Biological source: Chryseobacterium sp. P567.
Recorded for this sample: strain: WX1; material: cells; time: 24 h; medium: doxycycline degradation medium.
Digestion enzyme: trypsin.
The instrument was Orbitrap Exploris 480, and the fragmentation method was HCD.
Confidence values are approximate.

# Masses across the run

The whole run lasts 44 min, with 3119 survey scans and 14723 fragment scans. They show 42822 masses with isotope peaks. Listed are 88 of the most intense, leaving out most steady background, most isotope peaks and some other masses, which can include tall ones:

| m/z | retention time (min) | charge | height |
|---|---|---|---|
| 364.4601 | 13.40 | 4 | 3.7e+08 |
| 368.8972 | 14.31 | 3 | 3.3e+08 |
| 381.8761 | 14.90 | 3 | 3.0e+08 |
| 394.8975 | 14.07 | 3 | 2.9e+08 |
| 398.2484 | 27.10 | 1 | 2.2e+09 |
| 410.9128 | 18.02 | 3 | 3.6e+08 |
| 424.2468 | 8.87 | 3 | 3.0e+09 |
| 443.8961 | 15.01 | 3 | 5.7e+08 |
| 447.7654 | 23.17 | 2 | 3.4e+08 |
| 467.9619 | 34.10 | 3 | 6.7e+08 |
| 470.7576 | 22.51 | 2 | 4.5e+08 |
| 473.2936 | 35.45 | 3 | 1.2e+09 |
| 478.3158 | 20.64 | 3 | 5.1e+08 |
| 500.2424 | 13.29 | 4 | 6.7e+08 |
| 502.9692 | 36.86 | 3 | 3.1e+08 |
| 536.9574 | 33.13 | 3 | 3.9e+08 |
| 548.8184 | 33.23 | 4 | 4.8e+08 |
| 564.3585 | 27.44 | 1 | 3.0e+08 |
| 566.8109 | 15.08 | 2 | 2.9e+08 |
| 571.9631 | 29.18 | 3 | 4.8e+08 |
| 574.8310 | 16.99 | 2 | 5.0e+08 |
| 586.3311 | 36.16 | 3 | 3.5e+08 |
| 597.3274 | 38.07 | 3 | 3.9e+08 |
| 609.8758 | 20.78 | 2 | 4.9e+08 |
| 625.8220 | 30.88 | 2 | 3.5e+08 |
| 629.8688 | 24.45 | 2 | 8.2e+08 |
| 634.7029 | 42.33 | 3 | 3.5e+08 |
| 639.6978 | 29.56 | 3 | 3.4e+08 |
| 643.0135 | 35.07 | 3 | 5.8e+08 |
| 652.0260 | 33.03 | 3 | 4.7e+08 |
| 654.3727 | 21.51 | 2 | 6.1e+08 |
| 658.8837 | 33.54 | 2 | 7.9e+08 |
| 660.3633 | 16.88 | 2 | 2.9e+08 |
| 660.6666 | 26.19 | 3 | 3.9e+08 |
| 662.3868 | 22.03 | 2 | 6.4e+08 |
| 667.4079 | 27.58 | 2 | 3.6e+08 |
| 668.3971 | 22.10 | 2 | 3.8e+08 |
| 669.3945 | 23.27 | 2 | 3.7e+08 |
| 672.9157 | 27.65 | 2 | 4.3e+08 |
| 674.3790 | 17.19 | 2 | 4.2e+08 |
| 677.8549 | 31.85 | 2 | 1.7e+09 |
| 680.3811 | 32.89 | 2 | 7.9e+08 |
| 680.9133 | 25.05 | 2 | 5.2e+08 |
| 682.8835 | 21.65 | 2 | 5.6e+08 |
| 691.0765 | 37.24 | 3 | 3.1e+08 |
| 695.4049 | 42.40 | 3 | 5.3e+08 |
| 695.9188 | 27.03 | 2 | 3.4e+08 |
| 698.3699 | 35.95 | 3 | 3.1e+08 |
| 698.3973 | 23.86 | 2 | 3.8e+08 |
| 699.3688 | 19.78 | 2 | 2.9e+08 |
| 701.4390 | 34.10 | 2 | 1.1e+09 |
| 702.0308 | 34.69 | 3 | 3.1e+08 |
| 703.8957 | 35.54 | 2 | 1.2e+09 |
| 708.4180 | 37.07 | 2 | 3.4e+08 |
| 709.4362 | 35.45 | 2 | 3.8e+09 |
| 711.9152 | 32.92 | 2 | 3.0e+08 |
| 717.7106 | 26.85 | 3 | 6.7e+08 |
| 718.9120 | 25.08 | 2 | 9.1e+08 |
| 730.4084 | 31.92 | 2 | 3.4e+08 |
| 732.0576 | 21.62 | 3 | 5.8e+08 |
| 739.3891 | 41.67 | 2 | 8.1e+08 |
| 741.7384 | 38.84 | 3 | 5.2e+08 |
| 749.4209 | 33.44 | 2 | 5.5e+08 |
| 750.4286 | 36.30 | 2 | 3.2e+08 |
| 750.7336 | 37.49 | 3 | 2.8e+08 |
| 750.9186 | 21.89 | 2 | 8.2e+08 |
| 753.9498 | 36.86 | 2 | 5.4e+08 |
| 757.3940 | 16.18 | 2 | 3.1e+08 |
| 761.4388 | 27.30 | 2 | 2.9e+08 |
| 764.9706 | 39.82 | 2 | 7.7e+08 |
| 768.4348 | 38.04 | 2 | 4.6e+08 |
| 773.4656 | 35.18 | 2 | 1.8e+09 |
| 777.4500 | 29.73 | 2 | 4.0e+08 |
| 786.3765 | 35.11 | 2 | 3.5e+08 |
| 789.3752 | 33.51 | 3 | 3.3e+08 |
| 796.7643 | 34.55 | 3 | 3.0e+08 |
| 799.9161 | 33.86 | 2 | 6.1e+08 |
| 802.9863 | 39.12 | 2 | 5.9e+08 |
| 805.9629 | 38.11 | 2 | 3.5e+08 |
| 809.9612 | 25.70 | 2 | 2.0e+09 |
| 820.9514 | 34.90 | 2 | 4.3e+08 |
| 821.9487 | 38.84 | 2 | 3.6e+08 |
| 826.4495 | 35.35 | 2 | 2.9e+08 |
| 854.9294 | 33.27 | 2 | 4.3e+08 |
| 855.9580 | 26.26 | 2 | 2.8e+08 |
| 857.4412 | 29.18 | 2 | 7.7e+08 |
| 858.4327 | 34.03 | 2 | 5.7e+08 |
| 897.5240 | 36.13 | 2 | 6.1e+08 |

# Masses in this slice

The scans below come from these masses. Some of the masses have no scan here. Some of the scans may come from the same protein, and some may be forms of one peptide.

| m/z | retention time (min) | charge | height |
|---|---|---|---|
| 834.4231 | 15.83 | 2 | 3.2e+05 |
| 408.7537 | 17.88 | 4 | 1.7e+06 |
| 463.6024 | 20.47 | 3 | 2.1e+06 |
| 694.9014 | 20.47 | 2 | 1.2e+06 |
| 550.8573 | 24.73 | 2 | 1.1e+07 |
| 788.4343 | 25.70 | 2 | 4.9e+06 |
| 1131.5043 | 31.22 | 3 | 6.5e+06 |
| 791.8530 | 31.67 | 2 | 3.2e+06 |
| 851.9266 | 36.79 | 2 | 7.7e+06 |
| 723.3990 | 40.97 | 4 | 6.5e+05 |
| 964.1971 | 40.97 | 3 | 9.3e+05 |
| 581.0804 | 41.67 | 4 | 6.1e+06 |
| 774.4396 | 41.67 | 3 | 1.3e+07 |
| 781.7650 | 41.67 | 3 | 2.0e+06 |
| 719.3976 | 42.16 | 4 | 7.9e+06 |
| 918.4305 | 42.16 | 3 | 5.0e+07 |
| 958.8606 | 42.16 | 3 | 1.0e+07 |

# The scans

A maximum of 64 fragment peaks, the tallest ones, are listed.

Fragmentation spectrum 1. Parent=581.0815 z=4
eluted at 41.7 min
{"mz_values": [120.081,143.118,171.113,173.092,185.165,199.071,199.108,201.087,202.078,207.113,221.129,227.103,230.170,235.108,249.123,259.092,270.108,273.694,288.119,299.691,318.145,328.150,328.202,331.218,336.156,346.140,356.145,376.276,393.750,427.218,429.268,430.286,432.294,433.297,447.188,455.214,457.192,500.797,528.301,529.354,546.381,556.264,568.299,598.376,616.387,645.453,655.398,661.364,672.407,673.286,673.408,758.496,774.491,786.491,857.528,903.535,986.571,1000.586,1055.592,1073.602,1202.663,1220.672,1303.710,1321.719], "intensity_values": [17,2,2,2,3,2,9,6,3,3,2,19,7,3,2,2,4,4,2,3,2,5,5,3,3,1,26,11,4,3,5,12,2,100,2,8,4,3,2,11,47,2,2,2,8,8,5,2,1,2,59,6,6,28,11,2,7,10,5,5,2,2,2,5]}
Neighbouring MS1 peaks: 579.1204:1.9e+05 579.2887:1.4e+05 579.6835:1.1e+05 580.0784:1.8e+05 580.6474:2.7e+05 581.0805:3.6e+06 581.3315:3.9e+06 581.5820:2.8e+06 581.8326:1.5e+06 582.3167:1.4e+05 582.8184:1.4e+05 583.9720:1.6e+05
Match: [TMT6plex]-TVVSGIAESFTPEEVIGK[TMT6plex] (99%)
Source protein: a variant or close relative of Methionine--tRNA ligase (metG, A0A411DLZ0, Chryseobacterium indologenes)
Ions assigned: 120.081 Imm-F | 143.118 internal-GI-28 | 171.113 internal-GI | 173.092 internal-AE-28 | 199.108 internal-TP | 201.087 internal-AE | 207.113 internal-SF-28 | 221.129 internal-FT-28 | 227.103 internal-PE | 230.170 tag ion | 235.108 internal-SF | 249.123 internal-FT | 259.092 internal-EE | 270.108 internal-AES-18 | 273.694 y3^2 | 288.119 internal-AES | 318.145 internal-SFT-18 | 328.150 internal-TPE | 331.218 b1 | 336.156 internal-SFT | 356.145 internal-PEE | 376.276 y1 | 430.286 b2 | 433.297 y2 | 455.214 internal-PEEV | 457.192 internal-TPEE | 500.797 y7^2 | 529.354 b3 | 546.381 y3 | 568.299 internal-PEEVI | 598.376 b4-18 | 616.387 b4 | 645.453 y4 | 655.398 b5-18 | 673.408 b5 | 758.496 a6 | 774.491 y5 | 786.491 b6 | 857.528 b7 | 903.535 y6 | 986.571 b8 | 1000.586 y7 | 1055.592 b9-18 | 1073.602 b9 | 1202.663 b10-18 | 1220.672 b10 | 1303.710 b11-18 | 1321.719 b11

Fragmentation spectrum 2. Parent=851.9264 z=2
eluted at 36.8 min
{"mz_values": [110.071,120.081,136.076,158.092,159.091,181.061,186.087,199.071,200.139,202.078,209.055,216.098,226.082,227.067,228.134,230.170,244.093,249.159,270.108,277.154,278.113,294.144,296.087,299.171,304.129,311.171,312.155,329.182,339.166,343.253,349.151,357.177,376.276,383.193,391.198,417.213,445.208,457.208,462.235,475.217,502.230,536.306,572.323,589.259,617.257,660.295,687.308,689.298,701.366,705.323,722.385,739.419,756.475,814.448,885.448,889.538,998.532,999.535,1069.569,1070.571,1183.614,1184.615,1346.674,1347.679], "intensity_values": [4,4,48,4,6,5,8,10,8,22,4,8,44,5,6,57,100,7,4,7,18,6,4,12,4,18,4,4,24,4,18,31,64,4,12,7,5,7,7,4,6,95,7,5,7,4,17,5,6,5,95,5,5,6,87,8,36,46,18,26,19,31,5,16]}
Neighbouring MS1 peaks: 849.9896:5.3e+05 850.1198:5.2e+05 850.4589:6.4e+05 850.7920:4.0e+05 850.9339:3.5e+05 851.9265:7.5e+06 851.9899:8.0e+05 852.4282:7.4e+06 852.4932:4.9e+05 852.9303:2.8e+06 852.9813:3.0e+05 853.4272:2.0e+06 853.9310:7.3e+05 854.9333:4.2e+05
Match: ENLYNALYWC[Carbamidomethyl]K[TMT6plex] (99%)
Source protein: STAS/SEC14 domain-containing protein (EG352_21115, A0A4U8W1Y2, Chryseobacterium indologenes)
Ions assigned: 136.076 Imm-Y | 158.092 internal-NA-28 | 159.091 Imm-W | 186.087 internal-NA | 200.139 internal-NL-28 | 216.098 a2 | 226.082 b2-18 | 227.067 b2-17 | 228.134 internal-NL | 230.170 tag ion | 244.093 b2 | 249.159 internal-LY-28 | 277.154 internal-LY | 278.113 internal-YN | 299.171 internal-NAL | 329.182 a3 | 339.166 b3-18 | 349.151 internal-YNA | 357.177 b3 | 376.276 y1 | 391.198 internal-NLY | 462.235 internal-LYNA | 502.230 b4-18 | 536.306 y2 | 617.257 b5-17 | 687.308 b6-18 | 705.323 b6 | 722.385 y3 | 885.448 y4 | 998.532 y5 | 1069.569 y6 | 1183.614 y7 | 1346.674 y8

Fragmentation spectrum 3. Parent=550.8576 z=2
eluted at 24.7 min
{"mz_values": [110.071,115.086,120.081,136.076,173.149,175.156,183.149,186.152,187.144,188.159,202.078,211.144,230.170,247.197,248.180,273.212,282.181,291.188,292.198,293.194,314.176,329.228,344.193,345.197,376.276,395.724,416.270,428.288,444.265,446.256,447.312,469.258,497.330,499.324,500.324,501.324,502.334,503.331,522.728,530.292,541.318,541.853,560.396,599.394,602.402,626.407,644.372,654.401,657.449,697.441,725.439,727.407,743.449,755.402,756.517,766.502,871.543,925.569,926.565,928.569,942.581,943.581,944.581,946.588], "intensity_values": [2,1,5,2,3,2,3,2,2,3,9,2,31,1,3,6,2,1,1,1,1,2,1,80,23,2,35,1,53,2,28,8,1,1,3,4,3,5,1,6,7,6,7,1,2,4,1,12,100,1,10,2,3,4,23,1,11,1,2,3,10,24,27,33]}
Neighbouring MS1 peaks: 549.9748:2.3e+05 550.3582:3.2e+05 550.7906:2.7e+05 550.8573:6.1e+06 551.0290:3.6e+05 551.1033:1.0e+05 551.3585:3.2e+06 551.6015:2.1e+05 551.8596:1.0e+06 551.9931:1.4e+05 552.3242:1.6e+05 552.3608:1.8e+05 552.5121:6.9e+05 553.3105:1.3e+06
Match: no peptide assigned

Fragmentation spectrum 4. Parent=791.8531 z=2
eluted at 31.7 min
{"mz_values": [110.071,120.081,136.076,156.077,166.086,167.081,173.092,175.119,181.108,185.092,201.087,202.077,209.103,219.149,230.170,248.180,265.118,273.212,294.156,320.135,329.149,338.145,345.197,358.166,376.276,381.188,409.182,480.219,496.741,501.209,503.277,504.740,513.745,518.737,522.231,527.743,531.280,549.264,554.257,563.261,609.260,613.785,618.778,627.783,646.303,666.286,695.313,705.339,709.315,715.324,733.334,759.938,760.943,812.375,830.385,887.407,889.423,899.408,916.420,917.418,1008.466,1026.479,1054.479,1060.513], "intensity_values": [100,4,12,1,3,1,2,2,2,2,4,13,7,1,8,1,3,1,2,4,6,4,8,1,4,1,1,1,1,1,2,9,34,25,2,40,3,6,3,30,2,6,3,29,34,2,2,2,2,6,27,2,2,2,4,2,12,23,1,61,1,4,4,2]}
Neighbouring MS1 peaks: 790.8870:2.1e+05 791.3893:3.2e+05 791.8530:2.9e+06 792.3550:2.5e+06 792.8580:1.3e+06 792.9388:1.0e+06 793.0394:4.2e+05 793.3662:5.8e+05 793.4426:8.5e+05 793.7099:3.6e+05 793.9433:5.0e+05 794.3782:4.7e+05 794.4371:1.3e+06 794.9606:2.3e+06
Match: [TMT6plex]-DWDSPSHAEYF (99%)
Source protein: M20/M25/M40 family metallo-hydrolase (EU348_16010, A0A411DQG1, Chryseobacterium indologenes)
Ions assigned: 110.071 Imm-H | 120.081 Imm-F | 136.076 Imm-Y | 166.086 y1 | 167.081 internal-SP-18 | 173.092 internal-AE-28 | 181.108 internal-HA-28 | 185.092 internal-SP | 201.087 internal-AE | 209.103 internal-HA | 230.170 tag ion | 320.135 internal-HAE-18 | 329.149 y2 | 338.145 internal-HAE | 345.197 b1 | 409.182 internal-SPSH | 501.209 internal-HAEY | 503.277 a2 | 518.737 b7-18^2 | 522.231 internal-PSHAE | 527.743 b7^2 | 531.280 b2 | 554.257 b8-18^2 | 563.261 b8^2 | 618.778 b9-18^2 | 627.783 b9^2 | 646.303 b3 | 666.286 y5 | 705.339 a4 | 709.315 b10^2 | 715.324 b4-18 | 733.334 b4 | 812.375 b5-18 | 830.385 b5 | 889.423 a6 | 899.408 b6-18 | 917.418 b6 | 1026.479 a7 | 1054.479 b7

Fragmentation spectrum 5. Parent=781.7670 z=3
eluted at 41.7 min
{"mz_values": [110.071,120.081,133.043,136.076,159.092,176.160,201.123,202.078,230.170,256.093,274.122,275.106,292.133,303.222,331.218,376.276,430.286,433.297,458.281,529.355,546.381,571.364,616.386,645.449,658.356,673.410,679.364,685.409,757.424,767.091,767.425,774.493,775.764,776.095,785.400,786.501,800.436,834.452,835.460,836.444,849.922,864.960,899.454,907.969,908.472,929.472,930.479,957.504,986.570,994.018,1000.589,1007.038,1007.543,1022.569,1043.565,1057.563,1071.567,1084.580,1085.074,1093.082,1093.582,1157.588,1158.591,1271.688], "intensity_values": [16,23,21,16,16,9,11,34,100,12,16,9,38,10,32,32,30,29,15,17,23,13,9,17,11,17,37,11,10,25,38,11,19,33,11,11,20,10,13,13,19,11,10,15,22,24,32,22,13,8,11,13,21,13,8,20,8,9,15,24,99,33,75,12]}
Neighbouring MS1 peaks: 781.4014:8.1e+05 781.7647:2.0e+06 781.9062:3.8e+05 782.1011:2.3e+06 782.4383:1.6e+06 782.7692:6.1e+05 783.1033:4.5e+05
Relative to scan 1, the neutral mass is about 21.98 Da heavier. The peaks in common include scan 1's b4, b5, b8, y1, y2, y3, y4 and y5. Moved by the same mass: scan 1's y7 to 1022.569.
Match: [TMT6plex]-TVVSGIAESFTPEEVIGK[TMT6plex] + a sodium ion in place of a proton (+21.982 Da) (site open) (90%)
Source protein: a variant or close relative of Methionine--tRNA ligase (metG, A0A411DLZ0, Chryseobacterium indologenes)
Ions assigned: 120.081 Imm-F | 230.170 tag ion | 303.222 a1 | 331.218 b1 | 376.276 y1 | 430.286 b2 | 433.297 y2 | 529.355 b3 | 546.381 y3 | 616.386 b4 | 645.449 y4 | 673.410 b5 | 679.364 y10^2 | 774.493 y5 | 775.764 p-18^3 | 776.095 p-17^3 | 899.454 y15-17^2 | 907.969 y15^2 | 908.472 y15^2 iso1 | 957.504 y16^2 | 986.570 b8 | 1007.038 y17^2 | 1007.543 y17^2 iso1 | 1022.569 y7

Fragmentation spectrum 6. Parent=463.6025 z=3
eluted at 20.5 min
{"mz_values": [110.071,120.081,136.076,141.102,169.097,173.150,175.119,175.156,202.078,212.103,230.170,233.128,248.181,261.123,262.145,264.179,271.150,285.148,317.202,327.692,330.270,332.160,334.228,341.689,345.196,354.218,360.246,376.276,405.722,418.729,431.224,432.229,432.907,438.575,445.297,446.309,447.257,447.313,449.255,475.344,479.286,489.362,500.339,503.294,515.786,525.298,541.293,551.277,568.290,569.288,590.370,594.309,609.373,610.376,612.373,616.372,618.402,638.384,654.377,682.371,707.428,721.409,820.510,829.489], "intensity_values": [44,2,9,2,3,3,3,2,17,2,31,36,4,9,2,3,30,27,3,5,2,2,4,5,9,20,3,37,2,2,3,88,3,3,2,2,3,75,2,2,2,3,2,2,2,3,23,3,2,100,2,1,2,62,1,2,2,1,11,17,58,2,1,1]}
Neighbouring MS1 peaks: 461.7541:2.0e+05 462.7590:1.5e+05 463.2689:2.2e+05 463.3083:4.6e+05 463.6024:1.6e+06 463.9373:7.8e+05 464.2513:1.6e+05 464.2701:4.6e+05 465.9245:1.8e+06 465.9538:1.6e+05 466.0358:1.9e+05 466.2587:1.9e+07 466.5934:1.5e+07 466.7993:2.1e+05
Match: [TMT6plex]-SDHLPYAK[TMT6plex] (99%)
Source protein: M20/M25/M40 family metallo-hydrolase (EU348_16010, A0A411DQG1, Chryseobacterium indologenes)
Ions assigned: 110.071 Imm-H | 136.076 Imm-Y | 230.170 tag ion | 233.128 internal-PY-28 | 261.123 internal-PY | 285.148 b3^2 | 317.202 b1 | 332.160 internal-PYA | 341.689 b4^2 | 354.218 y4^2 | 376.276 y1 | 432.229 b2 | 447.313 y2 | 479.286 y6^2 | 541.293 a3 | 551.277 b3-18 | 569.288 b3 | 610.376 y3 | 654.377 a4 | 682.371 b4 | 707.428 y4 | 820.510 y5

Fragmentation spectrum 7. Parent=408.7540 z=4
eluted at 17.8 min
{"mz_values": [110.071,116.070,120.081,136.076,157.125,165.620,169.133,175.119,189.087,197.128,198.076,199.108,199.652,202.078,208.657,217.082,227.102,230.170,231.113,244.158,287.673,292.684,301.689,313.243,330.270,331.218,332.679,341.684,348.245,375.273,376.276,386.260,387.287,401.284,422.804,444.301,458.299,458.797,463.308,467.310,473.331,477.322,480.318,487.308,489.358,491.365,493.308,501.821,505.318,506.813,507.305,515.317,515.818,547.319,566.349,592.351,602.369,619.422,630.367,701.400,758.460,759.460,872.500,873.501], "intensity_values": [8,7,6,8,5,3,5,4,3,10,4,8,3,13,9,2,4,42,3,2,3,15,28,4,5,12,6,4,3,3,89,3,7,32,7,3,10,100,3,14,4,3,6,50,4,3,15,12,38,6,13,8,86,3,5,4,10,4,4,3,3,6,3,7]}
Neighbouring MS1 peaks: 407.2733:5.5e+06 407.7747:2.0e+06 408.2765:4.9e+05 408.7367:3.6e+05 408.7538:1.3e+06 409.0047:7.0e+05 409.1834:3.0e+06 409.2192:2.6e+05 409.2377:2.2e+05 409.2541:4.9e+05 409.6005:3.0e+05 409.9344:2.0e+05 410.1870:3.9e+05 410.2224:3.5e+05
Match: [TMT6plex]-TIK[TMT6plex]DNPEK[TMT6plex] (95%)
Source protein: Methionine--tRNA ligase (metG, A0A411DLZ0, Chryseobacterium indologenes)
Ions assigned: 199.108 internal-PE-28 | 227.102 internal-PE | 230.170 tag ion | 244.158 y2-18^2 | 292.684 y3-18^2 | 301.689 y3^2 | 331.218 b1 | 376.276 y1 | 401.284 b3^2 | 444.301 b2 | 458.797 b4^2 | 487.308 y2-18 | 505.318 y2 | 506.813 b5-18^2 | 507.305 b5-17^2 | 515.818 b5^2 | 602.369 y3

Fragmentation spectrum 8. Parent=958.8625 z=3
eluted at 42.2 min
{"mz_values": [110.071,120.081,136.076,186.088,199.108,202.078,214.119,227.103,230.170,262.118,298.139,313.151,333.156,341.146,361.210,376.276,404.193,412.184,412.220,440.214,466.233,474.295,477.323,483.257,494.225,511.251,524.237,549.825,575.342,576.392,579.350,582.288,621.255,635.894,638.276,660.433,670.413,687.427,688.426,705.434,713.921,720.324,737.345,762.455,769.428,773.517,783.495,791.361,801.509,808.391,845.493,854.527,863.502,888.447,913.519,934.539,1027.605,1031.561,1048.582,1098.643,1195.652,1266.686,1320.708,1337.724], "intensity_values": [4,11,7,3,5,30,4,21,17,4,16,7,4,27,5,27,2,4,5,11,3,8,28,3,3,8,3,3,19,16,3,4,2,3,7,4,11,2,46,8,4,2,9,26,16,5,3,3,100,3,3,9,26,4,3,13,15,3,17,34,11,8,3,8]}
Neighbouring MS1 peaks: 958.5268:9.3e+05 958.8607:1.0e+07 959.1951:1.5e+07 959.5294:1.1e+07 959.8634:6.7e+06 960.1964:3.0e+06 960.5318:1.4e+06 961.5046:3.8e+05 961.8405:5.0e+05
Match: [TMT6plex]-MITIIPEAPENVAAFNATGEVTK[TMT6plex] (99%)
Source protein: STAS/SEC14 domain-containing protein (EG352_21115, A0A4U8W1Y2, Chryseobacterium indologenes)
Ions assigned: 120.081 Imm-F | 186.088 internal-NA | 199.108 internal-PE-28 | 214.119 internal-NV | 227.103 internal-PE | 230.170 tag ion | 262.118 internal-FN | 298.139 internal-PEA | 333.156 internal-AFN | 341.146 internal-PEN | 361.210 b1 | 376.276 y1 | 404.193 internal-AAFN | 412.184 internal-APEN | 440.214 internal-PENV | 474.295 b2 | 477.323 y2 | 511.251 internal-PENVA | 524.237 internal-PEAPE | 575.342 b3 | 576.392 y3 | 582.288 internal-PENVAA | 638.276 internal-PEAPEN | 660.433 a4 | 670.413 b4-18 | 687.427 y4-18 | 688.426 b4 | 705.434 y4 | 762.455 y5 | 773.517 a5 | 783.495 b5-18 | 801.509 b5 | 845.493 y6-18 | 863.502 y6 | 934.539 y7 | 1027.605 b7 | 1031.561 y8-17 | 1048.582 y8 | 1098.643 b8 | 1195.652 y9 | 1266.686 y10 | 1320.708 y11-17 | 1337.724 y11

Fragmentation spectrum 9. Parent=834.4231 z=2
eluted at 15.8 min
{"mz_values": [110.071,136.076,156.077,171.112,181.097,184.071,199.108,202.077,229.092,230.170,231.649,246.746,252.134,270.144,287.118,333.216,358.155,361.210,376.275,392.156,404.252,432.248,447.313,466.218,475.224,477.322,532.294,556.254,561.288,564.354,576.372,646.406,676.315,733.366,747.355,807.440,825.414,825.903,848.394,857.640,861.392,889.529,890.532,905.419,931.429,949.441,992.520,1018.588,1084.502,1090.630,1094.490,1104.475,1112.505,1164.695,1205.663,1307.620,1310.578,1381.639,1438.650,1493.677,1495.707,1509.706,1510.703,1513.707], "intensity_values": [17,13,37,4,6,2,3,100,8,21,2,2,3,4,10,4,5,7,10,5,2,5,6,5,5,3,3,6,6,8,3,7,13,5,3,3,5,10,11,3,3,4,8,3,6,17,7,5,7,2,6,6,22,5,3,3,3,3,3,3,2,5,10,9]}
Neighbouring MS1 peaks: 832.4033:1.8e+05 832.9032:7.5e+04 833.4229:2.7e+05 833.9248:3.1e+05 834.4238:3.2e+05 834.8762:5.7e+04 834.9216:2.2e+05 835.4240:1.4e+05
Match: [TMT6plex]-MAEDANNESTK[TMT6plex] (99%)
Source protein: M20/M25/M40 family metallo-hydrolase (EU348_16010, A0A411DQG1, Chryseobacterium indologenes)
Ions assigned: 230.170 tag ion | 333.216 a1 | 361.210 b1 | 376.275 y1 | 404.252 a2 | 432.248 b2 | 477.322 y2 | 561.288 b3 | 564.354 y3 | 676.315 b4 | 747.355 b5 | 807.440 y5 | 825.414 p-18^2 | 825.903 p-17^2 | 861.392 b6 | 992.520 y7 | 1104.475 b8 | 1307.620 y10

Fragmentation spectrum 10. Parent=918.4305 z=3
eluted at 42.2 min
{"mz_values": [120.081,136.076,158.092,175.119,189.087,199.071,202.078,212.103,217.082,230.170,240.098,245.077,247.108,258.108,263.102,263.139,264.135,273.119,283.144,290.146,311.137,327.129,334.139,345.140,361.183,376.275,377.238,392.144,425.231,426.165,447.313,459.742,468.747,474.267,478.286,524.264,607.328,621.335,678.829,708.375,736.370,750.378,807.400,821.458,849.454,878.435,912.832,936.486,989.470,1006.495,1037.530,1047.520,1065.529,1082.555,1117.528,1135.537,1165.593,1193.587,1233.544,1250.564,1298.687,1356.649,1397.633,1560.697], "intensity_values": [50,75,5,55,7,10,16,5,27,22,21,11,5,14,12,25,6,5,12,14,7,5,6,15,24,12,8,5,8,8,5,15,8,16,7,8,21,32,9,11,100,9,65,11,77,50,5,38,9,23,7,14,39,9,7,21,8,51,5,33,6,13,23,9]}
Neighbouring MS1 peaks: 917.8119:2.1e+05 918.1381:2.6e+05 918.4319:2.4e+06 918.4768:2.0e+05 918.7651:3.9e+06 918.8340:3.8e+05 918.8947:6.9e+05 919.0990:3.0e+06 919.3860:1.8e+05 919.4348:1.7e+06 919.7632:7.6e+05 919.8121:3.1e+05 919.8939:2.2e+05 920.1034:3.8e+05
Match: [TMT6plex]-FTEEISEQYFDEQAGEFLADR (99%)
Source protein: a variant or close relative of Methionine--tRNA ligase (metG, A0A411DLZ0, Chryseobacterium indologenes)
Ions assigned: 120.081 Imm-F | 136.076 Imm-Y | 158.092 y1-17 | 175.119 y1 | 189.087 internal-SE-28 | 199.071 internal-SE-18 | 217.082 internal-SE | 230.170 tag ion | 240.098 internal-EQ-18 | 245.077 internal-DE | 258.108 internal-EQ | 263.102 internal-FD | 273.119 y2-17 | 283.144 internal-YF-28 | 290.146 y2 | 311.137 internal-YF | 327.129 internal-SEQ-18 | 334.139 internal-GEF | 345.140 internal-SEQ | 361.183 y3 | 377.238 b1 | 392.144 internal-FDE | 426.165 internal-YFD | 474.267 y4 | 478.286 b2 | 607.328 b3 | 621.335 y5 | 708.375 a4 | 736.370 b4 | 750.378 y6 | 807.400 y7 | 821.458 a5 | 849.454 b5 | 878.435 y8 | 936.486 b6 | 989.470 y9-17 | 1006.495 y9 | 1037.530 a7 | 1047.520 b7-18 | 1065.529 b7 | 1117.528 y10-18 | 1135.537 y10 | 1165.593 a8 | 1193.587 b8 | 1233.544 y11-17 | 1250.564 y11 | 1356.649 b9 | 1397.633 y12 | 1560.697 y13

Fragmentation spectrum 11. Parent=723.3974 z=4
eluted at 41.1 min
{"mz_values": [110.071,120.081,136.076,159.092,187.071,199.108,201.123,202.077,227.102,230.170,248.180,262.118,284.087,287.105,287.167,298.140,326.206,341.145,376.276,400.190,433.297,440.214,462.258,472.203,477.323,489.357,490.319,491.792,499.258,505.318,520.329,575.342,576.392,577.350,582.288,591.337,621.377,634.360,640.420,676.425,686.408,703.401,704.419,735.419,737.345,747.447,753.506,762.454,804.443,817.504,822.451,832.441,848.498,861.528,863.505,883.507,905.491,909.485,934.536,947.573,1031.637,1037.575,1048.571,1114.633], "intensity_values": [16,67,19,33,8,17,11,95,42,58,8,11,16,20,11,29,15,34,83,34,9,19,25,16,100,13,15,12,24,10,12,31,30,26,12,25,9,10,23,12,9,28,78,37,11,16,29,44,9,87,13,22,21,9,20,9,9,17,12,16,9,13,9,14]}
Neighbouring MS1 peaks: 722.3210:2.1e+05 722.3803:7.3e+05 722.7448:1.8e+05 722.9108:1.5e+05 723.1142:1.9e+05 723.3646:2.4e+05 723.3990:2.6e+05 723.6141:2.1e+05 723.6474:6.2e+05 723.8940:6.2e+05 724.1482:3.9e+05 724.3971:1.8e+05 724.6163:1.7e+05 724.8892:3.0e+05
Relative to scan 8, the neutral mass is about 15.99 Da heavier. Recurring here: scan 8's y1, y2, y3, y5, y6, y7 and y8. Moved by the same mass: that scan's b3 to 591.337, b4 to 704.419, b5 to 817.504, b8 to 1114.633.
Match: [TMT6plex]-M[Oxidation]ITIIPEAPENVAAFNATGEVTK[TMT6plex] (99%)
Source protein: STAS/SEC14 domain-containing protein (EG352_21115, A0A4U8W1Y2, Chryseobacterium indologenes)
Ions assigned: 120.081 Imm-F | 230.170 tag ion | 298.140 internal-PEA | 341.145 internal-PEN | 376.276 y1 | 440.214 internal-PENV | 477.323 y2 | 576.392 y3 | 582.288 internal-PENVAA | 591.337 b3 | 640.420 b4-64 | 676.425 a4 | 686.408 b4-18 | 704.419 b4 | 753.506 b5-64 | 762.454 y5 | 817.504 b5 | 863.505 y6 | 934.536 y7 | 1048.571 y8 | 1114.633 b8

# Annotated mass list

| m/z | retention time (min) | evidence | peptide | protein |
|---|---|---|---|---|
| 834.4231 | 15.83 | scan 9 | [TMT6plex]-MAEDANNESTK[TMT6plex] | M20/M25/M40 family metallo-hydrolase (A0A411DQG1) |
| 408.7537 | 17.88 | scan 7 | [TMT6plex]-TIK[TMT6plex]DNPEK[TMT6plex] | metG |
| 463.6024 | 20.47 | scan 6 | [TMT6plex]-SDHLPYAK[TMT6plex] | M20/M25/M40 family metallo-hydrolase (A0A411DQG1) |
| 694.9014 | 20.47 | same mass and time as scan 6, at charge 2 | [TMT6plex]-SDHLPYAK[TMT6plex] | M20/M25/M40 family metallo-hydrolase (A0A411DQG1) |
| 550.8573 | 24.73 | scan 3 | no label | - |
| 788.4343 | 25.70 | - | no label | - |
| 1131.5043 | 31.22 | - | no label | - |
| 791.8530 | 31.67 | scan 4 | [TMT6plex]-DWDSPSHAEYF | M20/M25/M40 family metallo-hydrolase (A0A411DQG1) |
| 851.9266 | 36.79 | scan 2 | ENLYNALYWC[Carbamidomethyl]K[TMT6plex] | STAS/SEC14 domain-containing protein (A0A4U8W1Y2) |
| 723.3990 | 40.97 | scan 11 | [TMT6plex]-M[Oxidation]ITIIPEAPENVAAFNATGEVTK[TMT6plex] | STAS/SEC14 domain-containing protein (A0A4U8W1Y2) |
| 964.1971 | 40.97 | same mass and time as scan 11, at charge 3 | [TMT6plex]-M[Oxidation]ITIIPEAPENVAAFNATGEVTK[TMT6plex] | STAS/SEC14 domain-containing protein (A0A4U8W1Y2) |
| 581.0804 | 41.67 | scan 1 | [TMT6plex]-TVVSGIAESFTPEEVIGK[TMT6plex] | a variant or close relative of metG |
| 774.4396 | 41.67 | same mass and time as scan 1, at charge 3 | [TMT6plex]-TVVSGIAESFTPEEVIGK[TMT6plex] | a variant or close relative of metG |
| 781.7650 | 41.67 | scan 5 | [TMT6plex]-TVVSGIAESFTPEEVIGK[TMT6plex] with a sodium ion in place of a proton (+21.982 Da); the site is not settled | a variant or close relative of metG |
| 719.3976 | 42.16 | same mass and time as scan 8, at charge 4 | [TMT6plex]-MITIIPEAPENVAAFNATGEVTK[TMT6plex] | STAS/SEC14 domain-containing protein (A0A4U8W1Y2) |
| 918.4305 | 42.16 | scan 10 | [TMT6plex]-FTEEISEQYFDEQAGEFLADR | a variant or close relative of metG |
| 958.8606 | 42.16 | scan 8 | [TMT6plex]-MITIIPEAPENVAAFNATGEVTK[TMT6plex] | STAS/SEC14 domain-containing protein (A0A4U8W1Y2) |

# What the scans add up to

- Scans 1, 5, 7 and 10: 3 peptides of Methionine--tRNA ligase (metG, A0A411DLZ0, Chryseobacterium indologenes) or of its close relatives.
- Scans 2, 8 and 11: 2 peptides of STAS/SEC14 domain-containing protein (EG352_21115, A0A4U8W1Y2, Chryseobacterium indologenes). These scans cover residues 1-23 and 109-119 of its 126 residues.
- Scans 4, 6 and 9: 3 peptides of M20/M25/M40 family metallo-hydrolase (EU348_16010, A0A411DQG1, Chryseobacterium indologenes). These scans cover residues 390-400, 406-416 and 420-427 of its 489 residues.